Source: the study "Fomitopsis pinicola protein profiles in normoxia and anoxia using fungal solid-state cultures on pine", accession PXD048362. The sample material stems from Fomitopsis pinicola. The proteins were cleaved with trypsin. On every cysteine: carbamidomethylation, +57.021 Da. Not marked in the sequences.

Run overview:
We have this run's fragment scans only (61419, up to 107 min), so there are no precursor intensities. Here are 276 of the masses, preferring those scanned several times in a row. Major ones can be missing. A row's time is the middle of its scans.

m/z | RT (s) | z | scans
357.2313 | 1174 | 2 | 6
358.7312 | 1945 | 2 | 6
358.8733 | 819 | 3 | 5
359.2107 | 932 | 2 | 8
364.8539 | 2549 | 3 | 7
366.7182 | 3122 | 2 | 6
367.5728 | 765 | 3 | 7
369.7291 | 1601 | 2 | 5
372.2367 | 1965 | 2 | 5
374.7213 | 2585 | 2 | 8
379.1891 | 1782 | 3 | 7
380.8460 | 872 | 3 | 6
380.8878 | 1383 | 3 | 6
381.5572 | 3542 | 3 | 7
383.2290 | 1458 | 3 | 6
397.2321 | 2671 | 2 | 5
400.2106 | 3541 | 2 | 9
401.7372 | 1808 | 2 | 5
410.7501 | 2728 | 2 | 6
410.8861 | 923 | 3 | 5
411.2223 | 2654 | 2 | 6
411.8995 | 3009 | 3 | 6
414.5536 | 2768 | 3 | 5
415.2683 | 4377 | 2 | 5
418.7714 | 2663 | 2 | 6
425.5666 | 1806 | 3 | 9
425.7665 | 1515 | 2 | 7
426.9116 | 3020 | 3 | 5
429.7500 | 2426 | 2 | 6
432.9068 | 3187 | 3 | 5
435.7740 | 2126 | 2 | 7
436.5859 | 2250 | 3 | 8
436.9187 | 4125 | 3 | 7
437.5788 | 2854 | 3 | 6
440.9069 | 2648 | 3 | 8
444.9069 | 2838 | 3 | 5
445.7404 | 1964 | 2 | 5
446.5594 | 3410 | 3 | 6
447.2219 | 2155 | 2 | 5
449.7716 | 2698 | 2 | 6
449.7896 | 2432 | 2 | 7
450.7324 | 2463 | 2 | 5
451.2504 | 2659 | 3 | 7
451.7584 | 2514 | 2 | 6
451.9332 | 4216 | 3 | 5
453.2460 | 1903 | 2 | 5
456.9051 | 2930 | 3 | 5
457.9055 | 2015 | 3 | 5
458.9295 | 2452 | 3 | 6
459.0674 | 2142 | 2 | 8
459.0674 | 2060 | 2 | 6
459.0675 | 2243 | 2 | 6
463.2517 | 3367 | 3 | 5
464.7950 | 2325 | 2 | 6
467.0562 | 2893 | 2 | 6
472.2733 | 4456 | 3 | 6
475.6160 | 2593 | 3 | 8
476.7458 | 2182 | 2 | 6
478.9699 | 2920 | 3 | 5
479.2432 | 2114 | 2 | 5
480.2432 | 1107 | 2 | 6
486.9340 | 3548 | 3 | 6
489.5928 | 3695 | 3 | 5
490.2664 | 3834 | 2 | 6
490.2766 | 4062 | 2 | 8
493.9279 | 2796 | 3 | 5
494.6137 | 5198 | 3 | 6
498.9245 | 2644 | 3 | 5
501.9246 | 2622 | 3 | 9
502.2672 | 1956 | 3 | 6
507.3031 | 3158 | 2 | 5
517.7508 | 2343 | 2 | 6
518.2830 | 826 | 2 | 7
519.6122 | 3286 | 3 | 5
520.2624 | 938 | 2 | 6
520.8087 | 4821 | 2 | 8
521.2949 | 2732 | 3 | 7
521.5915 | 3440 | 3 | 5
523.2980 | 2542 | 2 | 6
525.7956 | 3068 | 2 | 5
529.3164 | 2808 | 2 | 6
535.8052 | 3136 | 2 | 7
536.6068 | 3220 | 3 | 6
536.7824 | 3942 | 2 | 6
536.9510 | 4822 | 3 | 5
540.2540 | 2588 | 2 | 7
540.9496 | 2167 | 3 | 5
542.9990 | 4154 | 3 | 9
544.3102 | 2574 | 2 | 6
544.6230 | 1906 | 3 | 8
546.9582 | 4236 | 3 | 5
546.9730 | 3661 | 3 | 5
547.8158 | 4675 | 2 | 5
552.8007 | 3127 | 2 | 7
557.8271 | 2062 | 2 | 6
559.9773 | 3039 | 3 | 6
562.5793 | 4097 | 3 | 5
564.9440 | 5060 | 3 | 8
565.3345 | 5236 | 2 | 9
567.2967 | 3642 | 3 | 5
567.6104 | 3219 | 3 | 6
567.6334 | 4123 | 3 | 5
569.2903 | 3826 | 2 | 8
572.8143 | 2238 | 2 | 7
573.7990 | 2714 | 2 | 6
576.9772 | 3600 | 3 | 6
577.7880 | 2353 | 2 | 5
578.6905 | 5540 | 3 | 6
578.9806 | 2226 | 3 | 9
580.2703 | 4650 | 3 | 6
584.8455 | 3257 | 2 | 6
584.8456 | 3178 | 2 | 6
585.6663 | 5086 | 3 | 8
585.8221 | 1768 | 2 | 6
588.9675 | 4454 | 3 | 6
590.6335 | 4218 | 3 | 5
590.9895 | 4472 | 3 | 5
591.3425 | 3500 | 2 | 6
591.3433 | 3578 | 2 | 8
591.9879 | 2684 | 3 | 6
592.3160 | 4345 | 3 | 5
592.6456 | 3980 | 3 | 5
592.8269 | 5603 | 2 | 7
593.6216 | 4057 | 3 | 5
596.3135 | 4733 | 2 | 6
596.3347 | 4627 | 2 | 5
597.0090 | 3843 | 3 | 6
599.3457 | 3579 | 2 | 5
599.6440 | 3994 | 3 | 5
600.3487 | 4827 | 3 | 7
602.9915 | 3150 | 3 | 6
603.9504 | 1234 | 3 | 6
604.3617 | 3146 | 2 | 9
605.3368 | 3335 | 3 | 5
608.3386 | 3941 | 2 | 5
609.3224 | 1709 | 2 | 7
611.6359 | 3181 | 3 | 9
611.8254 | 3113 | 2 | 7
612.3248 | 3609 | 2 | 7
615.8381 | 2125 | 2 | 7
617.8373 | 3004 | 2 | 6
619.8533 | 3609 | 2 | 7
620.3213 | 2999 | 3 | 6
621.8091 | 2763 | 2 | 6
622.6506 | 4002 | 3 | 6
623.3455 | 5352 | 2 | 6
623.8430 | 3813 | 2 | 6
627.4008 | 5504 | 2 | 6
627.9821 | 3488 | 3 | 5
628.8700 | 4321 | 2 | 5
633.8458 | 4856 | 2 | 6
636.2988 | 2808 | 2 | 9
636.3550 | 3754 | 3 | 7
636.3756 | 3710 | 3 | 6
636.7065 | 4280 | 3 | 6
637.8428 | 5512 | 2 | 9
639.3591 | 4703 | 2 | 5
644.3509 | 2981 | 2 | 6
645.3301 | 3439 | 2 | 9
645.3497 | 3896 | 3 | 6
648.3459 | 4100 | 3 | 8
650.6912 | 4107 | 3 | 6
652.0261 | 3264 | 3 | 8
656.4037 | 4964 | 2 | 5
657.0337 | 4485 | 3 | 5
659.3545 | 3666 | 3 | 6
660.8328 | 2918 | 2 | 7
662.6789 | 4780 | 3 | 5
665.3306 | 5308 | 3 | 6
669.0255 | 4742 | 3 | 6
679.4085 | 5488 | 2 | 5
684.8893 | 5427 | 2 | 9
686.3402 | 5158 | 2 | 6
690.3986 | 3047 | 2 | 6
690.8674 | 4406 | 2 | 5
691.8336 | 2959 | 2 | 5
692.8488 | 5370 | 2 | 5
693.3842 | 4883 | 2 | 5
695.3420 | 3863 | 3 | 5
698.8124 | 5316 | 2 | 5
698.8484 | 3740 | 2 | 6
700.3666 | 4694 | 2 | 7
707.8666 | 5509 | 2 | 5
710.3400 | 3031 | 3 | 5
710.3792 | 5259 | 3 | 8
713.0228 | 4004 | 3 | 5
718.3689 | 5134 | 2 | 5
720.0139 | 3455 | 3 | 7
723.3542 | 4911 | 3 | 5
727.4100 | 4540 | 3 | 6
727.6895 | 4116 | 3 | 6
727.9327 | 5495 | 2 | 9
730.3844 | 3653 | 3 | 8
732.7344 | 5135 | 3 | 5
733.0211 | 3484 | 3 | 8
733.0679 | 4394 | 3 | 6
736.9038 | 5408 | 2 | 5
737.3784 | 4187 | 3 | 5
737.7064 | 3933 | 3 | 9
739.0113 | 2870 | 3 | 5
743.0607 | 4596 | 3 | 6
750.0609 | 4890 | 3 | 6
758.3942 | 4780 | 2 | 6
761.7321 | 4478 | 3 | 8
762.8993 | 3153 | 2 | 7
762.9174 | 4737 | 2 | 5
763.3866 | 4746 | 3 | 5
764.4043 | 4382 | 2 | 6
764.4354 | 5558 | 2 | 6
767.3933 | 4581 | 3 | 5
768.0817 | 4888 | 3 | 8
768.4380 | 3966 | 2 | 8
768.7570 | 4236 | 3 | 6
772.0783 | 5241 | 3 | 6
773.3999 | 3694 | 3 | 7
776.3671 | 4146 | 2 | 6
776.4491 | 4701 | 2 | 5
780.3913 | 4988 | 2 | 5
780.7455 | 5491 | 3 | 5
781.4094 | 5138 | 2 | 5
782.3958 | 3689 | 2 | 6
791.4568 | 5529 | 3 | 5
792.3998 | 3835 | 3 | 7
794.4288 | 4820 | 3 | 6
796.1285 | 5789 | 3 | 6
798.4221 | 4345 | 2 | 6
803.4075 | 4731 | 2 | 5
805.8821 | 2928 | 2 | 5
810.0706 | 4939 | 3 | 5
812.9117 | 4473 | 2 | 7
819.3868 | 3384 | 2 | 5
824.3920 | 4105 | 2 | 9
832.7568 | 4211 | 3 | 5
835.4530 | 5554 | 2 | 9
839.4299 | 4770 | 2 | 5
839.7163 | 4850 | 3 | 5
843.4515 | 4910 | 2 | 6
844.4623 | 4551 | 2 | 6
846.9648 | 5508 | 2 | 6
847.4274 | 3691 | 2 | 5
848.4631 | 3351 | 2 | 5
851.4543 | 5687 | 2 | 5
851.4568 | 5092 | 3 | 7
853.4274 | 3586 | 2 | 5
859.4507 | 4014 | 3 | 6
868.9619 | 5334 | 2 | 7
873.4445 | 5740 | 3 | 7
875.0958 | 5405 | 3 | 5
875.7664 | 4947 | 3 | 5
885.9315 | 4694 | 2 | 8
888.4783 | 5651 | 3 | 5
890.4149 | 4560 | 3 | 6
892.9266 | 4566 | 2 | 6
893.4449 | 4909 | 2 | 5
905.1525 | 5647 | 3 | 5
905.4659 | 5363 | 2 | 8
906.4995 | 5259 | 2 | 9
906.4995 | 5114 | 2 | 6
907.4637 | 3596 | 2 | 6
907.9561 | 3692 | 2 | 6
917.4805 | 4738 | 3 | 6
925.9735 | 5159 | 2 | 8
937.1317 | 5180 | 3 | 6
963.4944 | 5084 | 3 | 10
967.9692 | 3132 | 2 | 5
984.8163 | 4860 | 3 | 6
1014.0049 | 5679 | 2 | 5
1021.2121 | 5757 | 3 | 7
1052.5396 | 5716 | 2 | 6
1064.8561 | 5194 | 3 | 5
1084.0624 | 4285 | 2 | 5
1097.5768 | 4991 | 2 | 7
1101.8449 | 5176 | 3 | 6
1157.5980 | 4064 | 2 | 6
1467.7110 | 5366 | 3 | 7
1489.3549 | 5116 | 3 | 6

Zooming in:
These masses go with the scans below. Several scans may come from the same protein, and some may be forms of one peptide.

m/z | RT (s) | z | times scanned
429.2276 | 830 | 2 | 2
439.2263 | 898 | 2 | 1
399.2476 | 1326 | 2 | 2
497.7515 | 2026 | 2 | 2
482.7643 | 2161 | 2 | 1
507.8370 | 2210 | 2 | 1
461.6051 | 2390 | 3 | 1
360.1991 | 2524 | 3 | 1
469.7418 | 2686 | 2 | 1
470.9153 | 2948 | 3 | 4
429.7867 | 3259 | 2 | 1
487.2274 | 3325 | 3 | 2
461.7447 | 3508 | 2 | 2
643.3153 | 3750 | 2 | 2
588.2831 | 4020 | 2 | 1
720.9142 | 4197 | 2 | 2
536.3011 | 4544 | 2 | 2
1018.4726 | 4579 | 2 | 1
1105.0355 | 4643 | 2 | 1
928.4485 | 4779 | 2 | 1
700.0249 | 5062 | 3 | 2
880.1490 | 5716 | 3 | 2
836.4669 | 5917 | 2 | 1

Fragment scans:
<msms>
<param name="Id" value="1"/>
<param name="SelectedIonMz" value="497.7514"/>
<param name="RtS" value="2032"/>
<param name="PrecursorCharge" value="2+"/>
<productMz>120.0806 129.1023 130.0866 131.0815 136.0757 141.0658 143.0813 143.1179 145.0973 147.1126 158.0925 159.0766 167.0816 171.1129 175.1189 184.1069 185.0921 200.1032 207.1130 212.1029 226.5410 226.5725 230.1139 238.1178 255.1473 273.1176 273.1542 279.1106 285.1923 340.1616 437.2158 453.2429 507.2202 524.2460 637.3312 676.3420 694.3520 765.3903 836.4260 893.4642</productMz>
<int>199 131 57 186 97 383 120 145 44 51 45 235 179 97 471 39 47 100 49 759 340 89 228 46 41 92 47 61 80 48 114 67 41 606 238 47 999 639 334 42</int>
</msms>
Peptide call: GTAAGISFDR
Estimated probability: 99%
Peaks accounted for: 120.0806 -> imm. F, 131.0815 -> a2, 141.0658 -> b2-H2O, 143.0813 -> internal AA, 143.1179 -> internal GI-CO, 158.0925 -> y1-NH3, 159.0766 -> b2, 171.1129 -> internal GI, 175.1189 -> y1, 200.1032 -> internal AAG, 212.1029 -> b3-H2O, 230.1139 -> b3, 273.1176 -> y2-NH3, 340.1616 -> b5-H2O, 437.2158 -> y3, 453.2429 -> b6-H2O, 507.2202 -> y4-NH3, 524.2460 -> y4, 637.3312 -> y5, 676.3420 -> y6-H2O, 694.3520 -> y6, 765.3903 -> y7, 836.4260 -> y8

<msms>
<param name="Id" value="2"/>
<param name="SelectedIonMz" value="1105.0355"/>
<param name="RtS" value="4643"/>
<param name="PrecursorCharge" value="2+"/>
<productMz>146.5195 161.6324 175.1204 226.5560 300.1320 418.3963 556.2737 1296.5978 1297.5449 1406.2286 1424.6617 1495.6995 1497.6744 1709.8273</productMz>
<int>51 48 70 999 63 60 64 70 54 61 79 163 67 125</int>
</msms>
Peptide call: NGQSITIAQYYQQVYNYR
Estimated probability: 90%
Peaks accounted for: 175.1204 -> y1, 300.1320 -> b3, 1296.5978 -> y9, 1424.6617 -> y10, 1495.6995 -> b13, 1709.8273 -> y13

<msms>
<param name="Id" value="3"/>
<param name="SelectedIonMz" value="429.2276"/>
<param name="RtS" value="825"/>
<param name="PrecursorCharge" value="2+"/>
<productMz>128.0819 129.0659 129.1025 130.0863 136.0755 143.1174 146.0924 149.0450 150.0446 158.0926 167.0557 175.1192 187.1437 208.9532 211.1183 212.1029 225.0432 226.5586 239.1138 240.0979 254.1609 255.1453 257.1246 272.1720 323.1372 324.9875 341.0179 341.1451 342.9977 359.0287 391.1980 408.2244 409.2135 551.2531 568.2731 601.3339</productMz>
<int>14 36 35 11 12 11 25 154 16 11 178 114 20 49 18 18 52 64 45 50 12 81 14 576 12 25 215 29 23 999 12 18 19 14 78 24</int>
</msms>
Peptide call: QQTIDPR
Estimated probability: 35%
Peaks accounted for: 158.0926 -> y1-NH3, 175.1192 -> y1, 239.1138 -> b2-H2O, 240.0979 -> b2-NH3, 254.1609 -> y2-H2O, 255.1453 -> y2-NH3, 257.1246 -> b2, 272.1720 -> y2, 341.1451 -> b3-NH3, 568.2731 -> b5-H2O, 601.3339 -> y5

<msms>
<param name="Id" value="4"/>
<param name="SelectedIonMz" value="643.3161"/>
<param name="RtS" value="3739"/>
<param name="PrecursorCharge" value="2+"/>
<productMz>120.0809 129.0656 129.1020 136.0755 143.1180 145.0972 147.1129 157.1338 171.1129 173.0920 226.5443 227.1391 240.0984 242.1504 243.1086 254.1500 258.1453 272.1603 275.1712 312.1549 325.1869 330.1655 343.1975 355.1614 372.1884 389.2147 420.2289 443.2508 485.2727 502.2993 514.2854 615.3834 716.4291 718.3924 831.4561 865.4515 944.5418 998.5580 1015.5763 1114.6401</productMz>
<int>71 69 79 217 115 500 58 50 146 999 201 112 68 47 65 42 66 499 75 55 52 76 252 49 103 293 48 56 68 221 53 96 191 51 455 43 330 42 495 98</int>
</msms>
Peptide call: EQYFANICLK
Estimated probability: 90%
Peaks accounted for: 120.0809 -> imm. F, 129.1020 -> y1-H2O, 136.0755 -> imm. Y, 147.1129 -> y1, 240.0984 -> b2-H2O, 420.2289 -> y3, 718.3924 -> y6, 865.4515 -> y7

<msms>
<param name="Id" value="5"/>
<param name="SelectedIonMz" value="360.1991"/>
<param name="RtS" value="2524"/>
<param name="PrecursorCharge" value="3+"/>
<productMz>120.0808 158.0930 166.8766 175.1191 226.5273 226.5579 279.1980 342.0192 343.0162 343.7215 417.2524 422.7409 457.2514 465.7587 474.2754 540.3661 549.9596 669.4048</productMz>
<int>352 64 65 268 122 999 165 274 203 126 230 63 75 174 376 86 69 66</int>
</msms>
Peptide call: MNFEIIRR
Estimated probability: 99%
Peaks accounted for: 120.0808 -> imm. F, 158.0930 -> y1-NH3, 175.1191 -> y1, 279.1980 -> y4++, 343.7215 -> y5++, 417.2524 -> y6++, 465.7587 -> y7-NH3++, 474.2754 -> y7++, 540.3661 -> y4-NH3, 669.4048 -> y5-NH3

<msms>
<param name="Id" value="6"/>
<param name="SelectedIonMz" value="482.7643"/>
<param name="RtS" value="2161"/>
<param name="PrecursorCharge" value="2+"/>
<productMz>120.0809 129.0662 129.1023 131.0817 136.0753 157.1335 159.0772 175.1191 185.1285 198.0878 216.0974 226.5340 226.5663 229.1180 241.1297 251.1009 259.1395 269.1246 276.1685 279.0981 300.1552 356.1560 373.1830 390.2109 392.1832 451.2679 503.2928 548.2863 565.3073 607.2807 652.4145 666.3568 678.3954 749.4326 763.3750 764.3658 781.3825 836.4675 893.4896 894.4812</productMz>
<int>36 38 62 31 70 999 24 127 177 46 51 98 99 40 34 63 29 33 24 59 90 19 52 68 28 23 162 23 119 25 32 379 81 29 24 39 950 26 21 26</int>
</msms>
Peptide call: AGSALNYIR
Estimated probability: 99%
Peaks accounted for: 129.0662 -> b2, 136.0753 -> imm. Y, 175.1191 -> y1, 198.0878 -> b3-H2O, 216.0974 -> b3, 269.1246 -> b4-H2O, 451.2679 -> y3, 548.2863 -> y4-NH3, 565.3073 -> y4, 678.3954 -> y5, 749.4326 -> y6, 836.4675 -> y7, 893.4896 -> y8
Looks chimeric with: AIDYLNTR, 2+, precursor 483.26. Ions: 185.1285 -> b2, 276.1685 -> y2, 300.1552 -> b3, 390.2109 -> y3, 503.2928 -> y4, 666.3568 -> y5, 781.3825 -> y6

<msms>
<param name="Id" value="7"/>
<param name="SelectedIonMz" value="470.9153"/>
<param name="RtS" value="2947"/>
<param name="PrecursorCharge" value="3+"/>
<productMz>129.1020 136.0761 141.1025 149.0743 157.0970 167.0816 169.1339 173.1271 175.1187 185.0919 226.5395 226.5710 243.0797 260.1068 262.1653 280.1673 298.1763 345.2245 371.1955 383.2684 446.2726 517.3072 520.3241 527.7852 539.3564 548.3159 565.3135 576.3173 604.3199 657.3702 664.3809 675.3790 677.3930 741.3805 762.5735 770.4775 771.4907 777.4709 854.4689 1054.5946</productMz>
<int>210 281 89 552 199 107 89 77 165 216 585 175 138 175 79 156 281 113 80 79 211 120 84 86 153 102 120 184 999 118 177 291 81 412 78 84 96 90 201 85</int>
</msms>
Peptide call: MQPSLLHPFNAR
Estimated probability: 99%
Peaks accounted for: 175.1187 -> y1, 243.0797 -> b2-NH3, 260.1068 -> b2, 280.1673 -> internal PSL-H2O, 298.1763 -> internal PSL, 371.1955 -> y6++, 527.7852 -> y9++, 548.3159 -> internal PSLLH, 576.3173 -> y10++, 604.3199 -> y5, 741.3805 -> y6, 854.4689 -> y7, 1054.5946 -> y9

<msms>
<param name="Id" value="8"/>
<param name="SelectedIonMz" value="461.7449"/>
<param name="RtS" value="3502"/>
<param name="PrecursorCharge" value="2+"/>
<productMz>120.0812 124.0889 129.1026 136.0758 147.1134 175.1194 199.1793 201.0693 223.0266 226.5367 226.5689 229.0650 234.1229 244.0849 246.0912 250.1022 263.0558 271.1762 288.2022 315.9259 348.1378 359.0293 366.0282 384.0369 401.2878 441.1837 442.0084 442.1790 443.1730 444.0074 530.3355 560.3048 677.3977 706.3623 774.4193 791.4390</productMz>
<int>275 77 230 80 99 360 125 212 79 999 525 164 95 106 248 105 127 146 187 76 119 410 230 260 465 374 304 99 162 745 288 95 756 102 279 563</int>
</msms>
Peptide call: MNFEIIR
Estimated probability: 99%
Peaks accounted for: 120.0812 -> imm. F, 175.1194 -> y1, 229.0650 -> b2-NH3, 246.0912 -> b2, 271.1762 -> y2-NH3, 288.2022 -> y2, 401.2878 -> y3, 530.3355 -> y4, 677.3977 -> y5, 774.4193 -> y6-NH3, 791.4390 -> y6

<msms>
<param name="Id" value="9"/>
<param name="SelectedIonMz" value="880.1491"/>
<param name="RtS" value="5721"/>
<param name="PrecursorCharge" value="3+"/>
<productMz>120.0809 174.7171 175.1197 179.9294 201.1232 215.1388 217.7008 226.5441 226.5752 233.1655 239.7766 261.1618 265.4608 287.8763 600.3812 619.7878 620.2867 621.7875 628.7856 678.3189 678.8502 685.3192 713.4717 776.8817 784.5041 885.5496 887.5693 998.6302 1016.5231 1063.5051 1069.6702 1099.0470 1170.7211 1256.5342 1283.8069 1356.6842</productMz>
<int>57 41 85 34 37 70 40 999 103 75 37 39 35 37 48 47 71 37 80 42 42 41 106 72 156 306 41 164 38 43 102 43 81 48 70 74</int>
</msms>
Peptide call: FLQGQQSHDNTVLTAITALNVVIR
Estimated probability: 90%
Peaks accounted for: 120.0809 -> imm. F, 175.1197 -> y1, 201.1232 -> internal TV, 215.1388 -> internal LT, 233.1655 -> a2, 261.1618 -> b2, 600.3812 -> y5, 619.7878 -> b11-H2O++, 620.2867 -> b11-H2O++ 13C, 628.7856 -> b11++, 678.3189 -> b12++, 713.4717 -> y6, 776.8817 -> b14-NH3++, 784.5041 -> y7, 885.5496 -> y8, 998.6302 -> y9, 1069.6702 -> y10, 1170.7211 -> y11, 1283.8069 -> y12

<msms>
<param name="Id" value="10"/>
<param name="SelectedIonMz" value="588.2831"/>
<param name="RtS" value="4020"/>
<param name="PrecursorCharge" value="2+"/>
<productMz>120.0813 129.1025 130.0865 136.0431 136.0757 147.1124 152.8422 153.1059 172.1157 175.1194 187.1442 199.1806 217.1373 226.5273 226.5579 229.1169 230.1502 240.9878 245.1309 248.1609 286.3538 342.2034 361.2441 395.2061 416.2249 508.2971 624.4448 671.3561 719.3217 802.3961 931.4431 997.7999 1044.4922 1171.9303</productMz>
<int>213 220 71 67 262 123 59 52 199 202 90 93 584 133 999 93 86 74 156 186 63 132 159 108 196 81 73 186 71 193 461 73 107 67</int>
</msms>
Peptide call: MLEMYIGYR
Estimated probability: 99%
Peaks accounted for: 136.0757 -> imm. Y, 175.1194 -> y1, 217.1373 -> a2, 245.1309 -> b2, 395.2061 -> y3, 508.2971 -> y4, 671.3561 -> y5, 802.3961 -> y6, 931.4431 -> y7

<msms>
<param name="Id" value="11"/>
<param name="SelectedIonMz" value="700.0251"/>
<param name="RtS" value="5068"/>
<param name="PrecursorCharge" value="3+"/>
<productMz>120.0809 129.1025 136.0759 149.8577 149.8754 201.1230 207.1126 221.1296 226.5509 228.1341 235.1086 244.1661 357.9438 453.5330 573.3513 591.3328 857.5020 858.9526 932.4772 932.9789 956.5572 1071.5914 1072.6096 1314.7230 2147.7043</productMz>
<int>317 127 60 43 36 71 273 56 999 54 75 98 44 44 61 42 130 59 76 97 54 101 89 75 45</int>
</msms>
Peptide call: SFFTDAETKDVGGGIVLWR
Estimated probability: 90%
Peaks accounted for: 120.0809 -> imm. F, 207.1126 -> a2, 228.1341 -> internal GGI, 235.1086 -> b2, 573.3513 -> y4, 591.3328 -> y11-H2O++, 857.5020 -> y8, 858.9526 -> y16++, 932.4772 -> y17++, 932.9789 -> y17++ 13C, 956.5572 -> y9, 1071.5914 -> y10

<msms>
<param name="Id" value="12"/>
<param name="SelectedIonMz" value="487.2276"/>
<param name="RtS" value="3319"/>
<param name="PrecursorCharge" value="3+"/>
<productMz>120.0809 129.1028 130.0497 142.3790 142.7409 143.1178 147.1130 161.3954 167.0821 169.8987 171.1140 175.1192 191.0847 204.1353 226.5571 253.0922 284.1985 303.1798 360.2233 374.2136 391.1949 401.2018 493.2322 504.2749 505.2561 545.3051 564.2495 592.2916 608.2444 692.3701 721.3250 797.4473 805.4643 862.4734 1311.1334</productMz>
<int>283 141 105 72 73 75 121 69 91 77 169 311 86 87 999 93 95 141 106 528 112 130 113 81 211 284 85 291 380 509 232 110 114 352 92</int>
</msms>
Peptide call: EMIHDLESMAQR
Estimated probability: 99%
Peaks accounted for: 175.1192 -> y1, 303.1798 -> y2, 374.2136 -> y3, 493.2322 -> b4-H2O, 505.2561 -> y4, 592.2916 -> y5, 608.2444 -> b5-H2O, 721.3250 -> y6

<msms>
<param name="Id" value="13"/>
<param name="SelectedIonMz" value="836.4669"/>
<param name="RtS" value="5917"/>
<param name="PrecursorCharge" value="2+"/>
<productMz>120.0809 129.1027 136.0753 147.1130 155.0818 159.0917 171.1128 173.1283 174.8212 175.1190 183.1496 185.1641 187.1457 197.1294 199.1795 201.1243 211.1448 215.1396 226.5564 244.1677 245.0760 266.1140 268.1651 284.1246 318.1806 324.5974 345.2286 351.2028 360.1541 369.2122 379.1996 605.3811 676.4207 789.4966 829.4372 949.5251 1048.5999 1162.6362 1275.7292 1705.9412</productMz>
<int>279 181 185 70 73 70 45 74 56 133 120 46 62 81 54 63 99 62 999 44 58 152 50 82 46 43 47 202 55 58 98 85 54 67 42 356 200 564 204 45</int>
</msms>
Peptide call: EGPLLNVCLAFLGLR
Estimated probability: 99%
Peaks accounted for: 120.0809 -> imm. F, 155.0818 -> internal GP, 171.1128 -> internal LG, 175.1190 -> y1, 183.1496 -> internal PL-CO, 211.1448 -> internal PL, 266.1140 -> b3-H2O, 268.1651 -> internal GPL, 284.1246 -> b3, 318.1806 -> internal FLG, 345.2286 -> y3, 379.1996 -> b4-H2O, 605.3811 -> y5, 676.4207 -> y6, 789.4966 -> y7, 949.5251 -> y8, 1048.5999 -> y9, 1162.6362 -> y10, 1275.7292 -> y11

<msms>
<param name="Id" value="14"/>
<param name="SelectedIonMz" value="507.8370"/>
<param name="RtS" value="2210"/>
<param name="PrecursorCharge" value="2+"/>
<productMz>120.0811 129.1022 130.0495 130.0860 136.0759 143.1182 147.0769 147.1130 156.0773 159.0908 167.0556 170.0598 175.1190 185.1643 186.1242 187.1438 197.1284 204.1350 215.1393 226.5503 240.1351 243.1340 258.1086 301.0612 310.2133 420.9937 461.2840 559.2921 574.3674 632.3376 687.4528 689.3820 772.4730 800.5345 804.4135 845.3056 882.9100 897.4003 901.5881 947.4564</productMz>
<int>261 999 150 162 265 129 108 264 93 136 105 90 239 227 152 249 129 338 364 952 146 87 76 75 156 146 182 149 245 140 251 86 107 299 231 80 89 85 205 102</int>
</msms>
Peptide call: ITLLITGKR
Estimated probability: 99%
Peaks accounted for: 175.1190 -> y1, 187.1438 -> a2, 197.1284 -> b2-H2O, 215.1393 -> b2, 310.2133 -> b3-H2O, 461.2840 -> y4, 574.3674 -> y5, 687.4528 -> y6, 800.5345 -> y7, 901.5881 -> y8

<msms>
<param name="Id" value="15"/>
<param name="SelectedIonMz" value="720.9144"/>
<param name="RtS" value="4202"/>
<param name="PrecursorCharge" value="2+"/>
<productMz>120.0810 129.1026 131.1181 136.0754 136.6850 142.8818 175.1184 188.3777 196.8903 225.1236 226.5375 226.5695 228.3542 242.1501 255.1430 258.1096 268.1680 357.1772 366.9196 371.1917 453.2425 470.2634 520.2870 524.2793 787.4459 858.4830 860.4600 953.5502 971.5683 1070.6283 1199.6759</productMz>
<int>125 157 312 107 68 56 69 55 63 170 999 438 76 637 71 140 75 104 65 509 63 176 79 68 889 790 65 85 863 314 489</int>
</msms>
Peptide call: LQEVIAPAVFTPR
Estimated probability: 99%
Peaks accounted for: 120.0810 -> imm. F, 175.1184 -> y1, 225.1236 -> b2-NH3, 242.1501 -> b2, 255.1430 -> y2-NH3, 258.1096 -> internal QE, 357.1772 -> internal QEV, 371.1917 -> b3, 470.2634 -> b4, 520.2870 -> y4, 787.4459 -> y7, 858.4830 -> y8, 953.5502 -> y9-H2O, 971.5683 -> y9, 1070.6283 -> y10, 1199.6759 -> y11

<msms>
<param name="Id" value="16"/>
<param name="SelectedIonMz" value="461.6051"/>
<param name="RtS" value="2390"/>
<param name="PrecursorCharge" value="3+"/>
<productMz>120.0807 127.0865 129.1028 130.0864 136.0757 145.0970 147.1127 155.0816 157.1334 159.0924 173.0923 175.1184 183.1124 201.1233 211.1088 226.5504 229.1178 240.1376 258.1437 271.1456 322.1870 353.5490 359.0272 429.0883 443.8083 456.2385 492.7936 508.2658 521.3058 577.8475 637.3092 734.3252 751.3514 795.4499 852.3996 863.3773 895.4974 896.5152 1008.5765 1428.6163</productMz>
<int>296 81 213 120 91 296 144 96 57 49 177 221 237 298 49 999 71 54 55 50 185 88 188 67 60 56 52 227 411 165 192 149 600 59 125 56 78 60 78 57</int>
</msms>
Peptide call: EVLGGRPLTLAEK
Estimated probability: 90%
Peaks accounted for: 129.1028 -> y1-H2O, 130.0864 -> y1-NH3, 147.1127 -> y1, 201.1233 -> a2, 211.1088 -> b2-H2O, 229.1178 -> b2, 258.1437 -> y2-H2O, 492.7936 -> y9++, 521.3058 -> y10++, 577.8475 -> y11++

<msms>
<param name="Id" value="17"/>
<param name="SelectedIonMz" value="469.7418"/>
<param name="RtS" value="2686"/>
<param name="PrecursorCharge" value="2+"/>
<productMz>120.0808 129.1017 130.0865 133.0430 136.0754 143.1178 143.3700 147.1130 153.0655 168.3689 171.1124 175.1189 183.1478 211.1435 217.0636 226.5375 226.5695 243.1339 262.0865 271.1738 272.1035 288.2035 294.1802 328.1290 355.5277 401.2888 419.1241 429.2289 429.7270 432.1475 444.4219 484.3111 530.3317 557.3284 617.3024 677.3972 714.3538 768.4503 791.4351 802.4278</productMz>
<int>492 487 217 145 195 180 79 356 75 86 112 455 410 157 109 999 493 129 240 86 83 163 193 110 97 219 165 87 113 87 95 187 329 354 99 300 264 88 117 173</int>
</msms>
Relative to scan 8, the neutral mass is about 15.99 Da heavier. Recurring here: that scan's y1, y2, y3, y4, y5 and y6. Moved by the same mass: scan 8's b2 to 262.0865.
Peptide call: M(ox)NFEIIR
Estimated probability: 99%
Peaks accounted for: 120.0808 -> imm. F, 175.1189 -> y1, 262.0865 -> b2, 271.1738 -> y2-NH3, 288.2035 -> y2, 401.2888 -> y3, 530.3317 -> y4, 677.3972 -> y5, 791.4351 -> y6

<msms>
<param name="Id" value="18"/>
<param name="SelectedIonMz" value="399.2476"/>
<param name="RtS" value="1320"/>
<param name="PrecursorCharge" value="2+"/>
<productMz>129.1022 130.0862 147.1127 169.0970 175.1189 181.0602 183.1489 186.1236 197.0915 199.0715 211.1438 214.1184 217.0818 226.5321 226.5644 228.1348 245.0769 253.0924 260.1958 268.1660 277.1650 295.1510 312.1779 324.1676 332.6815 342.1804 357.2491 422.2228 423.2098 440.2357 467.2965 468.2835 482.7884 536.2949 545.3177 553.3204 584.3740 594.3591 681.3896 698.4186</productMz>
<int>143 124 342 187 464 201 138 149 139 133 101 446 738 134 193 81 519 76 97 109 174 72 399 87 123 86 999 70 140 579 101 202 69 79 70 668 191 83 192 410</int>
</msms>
Peptide call: VNVQPLK
Estimated probability: 99%
Peaks accounted for: 129.1022 -> y1-H2O, 130.0862 -> y1-NH3, 147.1127 -> y1, 186.1236 -> a2, 197.0915 -> b2-NH3, 214.1184 -> b2, 260.1958 -> y2, 357.2491 -> y3, 467.2965 -> y4-H2O, 468.2835 -> y4-NH3, 584.3740 -> y5, 681.3896 -> y6-NH3, 698.4186 -> y6

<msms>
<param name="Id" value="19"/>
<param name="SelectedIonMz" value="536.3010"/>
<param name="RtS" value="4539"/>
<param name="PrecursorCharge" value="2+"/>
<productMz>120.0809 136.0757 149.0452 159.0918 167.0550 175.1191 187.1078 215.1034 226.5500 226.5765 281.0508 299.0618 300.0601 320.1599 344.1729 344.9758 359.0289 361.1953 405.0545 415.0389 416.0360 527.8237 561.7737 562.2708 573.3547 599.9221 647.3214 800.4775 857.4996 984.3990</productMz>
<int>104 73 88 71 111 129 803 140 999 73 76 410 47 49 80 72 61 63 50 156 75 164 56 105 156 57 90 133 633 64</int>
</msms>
Peptide call: DVGGGIVLWR
Estimated probability: 99%
Peaks accounted for: 159.0918 -> imm. W, 175.1191 -> y1, 187.1078 -> a2, 215.1034 -> b2, 344.1729 -> y2-NH3, 361.1953 -> y2, 573.3547 -> y4, 800.4775 -> y7, 857.4996 -> y8

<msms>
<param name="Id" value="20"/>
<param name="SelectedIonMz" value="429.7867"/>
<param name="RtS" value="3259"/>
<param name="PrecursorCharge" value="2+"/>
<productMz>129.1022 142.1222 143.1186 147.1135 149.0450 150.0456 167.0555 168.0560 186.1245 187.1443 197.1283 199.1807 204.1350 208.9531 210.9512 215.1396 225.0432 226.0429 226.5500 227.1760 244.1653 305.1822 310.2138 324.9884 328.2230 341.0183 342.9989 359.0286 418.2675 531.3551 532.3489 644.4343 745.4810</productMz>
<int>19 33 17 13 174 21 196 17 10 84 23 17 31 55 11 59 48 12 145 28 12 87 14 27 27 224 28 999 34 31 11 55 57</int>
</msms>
Relative to scan 14, this peptide measures about 156.10 Da lighter. The peaks in common include scan 14's b2. Moved by the same mass: scan 14's y4 to 305.1822 (y3 here), y5 to 418.2675 (y4 here), y6 to 531.3551 (y5 here), y7 to 644.4343 (y6 here), y8 to 745.4810 (y7 here).
Peptide call: ITLLITGK
Estimated probability: 99%
Peaks accounted for: 129.1022 -> y1-H2O, 147.1135 -> y1, 186.1245 -> y2-H2O, 187.1443 -> a2, 197.1283 -> b2-H2O, 204.1350 -> y2, 215.1396 -> b2, 305.1822 -> y3, 310.2138 -> b3-H2O, 328.2230 -> b3, 418.2675 -> y4, 531.3551 -> y5, 644.4343 -> y6, 745.4810 -> y7

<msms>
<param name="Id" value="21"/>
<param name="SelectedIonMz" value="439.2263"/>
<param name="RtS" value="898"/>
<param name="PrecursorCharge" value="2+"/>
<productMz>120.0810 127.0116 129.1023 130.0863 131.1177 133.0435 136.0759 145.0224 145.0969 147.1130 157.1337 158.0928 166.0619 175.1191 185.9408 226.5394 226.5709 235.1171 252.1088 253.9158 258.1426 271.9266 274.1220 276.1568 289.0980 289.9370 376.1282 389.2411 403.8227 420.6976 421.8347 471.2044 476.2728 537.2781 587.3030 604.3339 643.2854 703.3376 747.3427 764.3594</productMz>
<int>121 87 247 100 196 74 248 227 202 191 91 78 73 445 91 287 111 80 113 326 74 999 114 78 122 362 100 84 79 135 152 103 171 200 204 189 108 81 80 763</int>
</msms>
Peptide call: ICQSLEK
Estimated probability: 99%
Peaks accounted for: 129.1023 -> y1-H2O, 130.0863 -> y1-NH3, 133.0435 -> imm. C(cam), 147.1130 -> y1, 258.1426 -> y2-H2O, 274.1220 -> b2, 276.1568 -> y2, 376.1282 -> internal CQS, 389.2411 -> y3, 471.2044 -> b4-H2O, 476.2728 -> y4, 587.3030 -> y5-NH3, 604.3339 -> y5, 747.3427 -> y6-NH3, 764.3594 -> y6

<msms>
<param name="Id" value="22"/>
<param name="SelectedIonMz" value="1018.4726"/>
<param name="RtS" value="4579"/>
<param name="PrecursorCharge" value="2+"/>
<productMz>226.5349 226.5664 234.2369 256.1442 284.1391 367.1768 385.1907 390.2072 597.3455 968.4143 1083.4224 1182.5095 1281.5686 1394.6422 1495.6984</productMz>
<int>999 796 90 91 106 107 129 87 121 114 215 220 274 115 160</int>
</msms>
Peptide call: EQPWTLVVDDNYGEGSAR
Estimated probability: 90%
Peaks accounted for: 390.2072 -> y4, 968.4143 -> y9, 1083.4224 -> y10, 1182.5095 -> y11, 1281.5686 -> y12, 1394.6422 -> y13, 1495.6984 -> y14

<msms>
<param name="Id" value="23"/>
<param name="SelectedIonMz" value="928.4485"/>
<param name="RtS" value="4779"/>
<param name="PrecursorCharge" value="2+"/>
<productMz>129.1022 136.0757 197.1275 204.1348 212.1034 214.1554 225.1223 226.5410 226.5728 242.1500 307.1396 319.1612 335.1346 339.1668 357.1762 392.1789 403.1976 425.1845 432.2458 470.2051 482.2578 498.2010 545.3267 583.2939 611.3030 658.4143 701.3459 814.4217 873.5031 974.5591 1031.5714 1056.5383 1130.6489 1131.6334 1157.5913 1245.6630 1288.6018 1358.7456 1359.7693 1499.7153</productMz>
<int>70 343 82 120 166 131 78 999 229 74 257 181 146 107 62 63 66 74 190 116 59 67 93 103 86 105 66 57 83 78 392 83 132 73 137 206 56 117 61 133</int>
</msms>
Peptide call: QLDPNMTAQFVEFSTK
Estimated probability: 90%
Peaks accounted for: 129.1022 -> y1-H2O, 214.1554 -> a2, 225.1223 -> b2-NH3, 242.1500 -> b2, 339.1668 -> b3-H2O, 357.1762 -> b3, 482.2578 -> y4, 611.3030 -> y5, 1056.5383 -> y9, 1157.5913 -> y10, 1288.6018 -> y11, 1499.7153 -> y13
Looks chimeric with: GGGYYLDVGTSQLIIDGK, 2+, precursor 928.48. Ions: 204.1348 -> y2, 319.1612 -> y3, 335.1346 -> b4, 432.2458 -> y4, 498.2010 -> b5, 545.3267 -> y5, 658.4143 -> y6, 873.5031 -> y8, 1031.5714 -> y10, 1245.6630 -> y12, 1358.7456 -> y13

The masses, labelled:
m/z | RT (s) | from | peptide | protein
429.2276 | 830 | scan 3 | QQTIDPR (only a guess) | Argonaute-like protein (S8ECS4), if the peptide is right
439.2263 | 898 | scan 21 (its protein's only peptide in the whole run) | ICQSLEK | 40S ribosomal protein S19 (S8FDG4) (rests on one peptide)
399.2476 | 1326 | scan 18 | VNVQPLK | Argonaute-like protein (S8ECS4)
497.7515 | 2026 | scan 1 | GTAAGISFDR | Argonaute-like protein (S8ECS4)
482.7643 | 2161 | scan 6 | AGSALNYIR | Aconitate hydratase, mitochondrial (S8G1I2)
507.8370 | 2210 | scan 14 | ITLLITGKR | Argonaute-like protein (S8ECS4)
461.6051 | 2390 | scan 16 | EVLGGRPLTLAEK | Aconitate hydratase, mitochondrial (S8G1I2)
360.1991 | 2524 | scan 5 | MNFEIIRR | Argonaute-like protein (S8ECS4)
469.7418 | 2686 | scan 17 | M(ox)NFEIIR | Argonaute-like protein (S8ECS4)
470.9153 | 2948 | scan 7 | MQPSLLHPFNAR | Argonaute-like protein (S8ECS4)
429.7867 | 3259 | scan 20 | ITLLITGK | Argonaute-like protein (S8ECS4)
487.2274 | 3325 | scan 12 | EMIHDLESMAQR | Argonaute-like protein (S8ECS4)
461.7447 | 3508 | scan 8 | MNFEIIR | Argonaute-like protein (S8ECS4)
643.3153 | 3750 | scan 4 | EQYFANICLK | Argonaute-like protein (S8ECS4)
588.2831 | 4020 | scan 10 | MLEMYIGYR | Argonaute-like protein (S8ECS4)
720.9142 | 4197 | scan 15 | LQEVIAPAVFTPR | Argonaute-like protein (S8ECS4)
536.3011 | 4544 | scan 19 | DVGGGIVLWR | Argonaute-like protein (S8ECS4)
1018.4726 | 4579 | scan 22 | EQPWTLVVDDNYGEGSAR | Aconitate hydratase, mitochondrial (S8G1I2)
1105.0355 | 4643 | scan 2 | NGQSITIAQYYQQVYNYR | Argonaute-like protein (S8ECS4)
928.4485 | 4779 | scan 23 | QLDPNMTAQFVEFSTK | Argonaute-like protein (S8ECS4)
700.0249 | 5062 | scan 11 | SFFTDAETKDVGGGIVLWR | Argonaute-like protein (S8ECS4)
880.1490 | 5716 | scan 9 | FLQGQQSHDNTVLTAITALNVVIR | Argonaute-like protein (S8ECS4)
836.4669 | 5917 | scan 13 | EGPLLNVCLAFLGLR | Argonaute-like protein (S8ECS4)

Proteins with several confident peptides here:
- Scans 1, 2, 4, 5, 7, 8, 9, 10, 11, 12, 13, 14, 15, 17, 18, 19, 20 and 23: 17 peptides of Argonaute-like protein (FOMPIDRAFT_1023402, S8ECS4, Fomitopsis schrenkii). These scans cover residues 103-123, 185-239, 266-280, 308-314, 335-362, 396-411, 607-616, 689-709 and 759-767 of its 916 residues. Scan 3 may belong here too.
- Scans 6, 16 and 22: 3 peptides of Aconitate hydratase, mitochondrial (FOMPIDRAFT_154300, S8G1I2, Fomitopsis schrenkii). These scans cover residues 52-64, 668-685 and 785-793 of its 799 residues.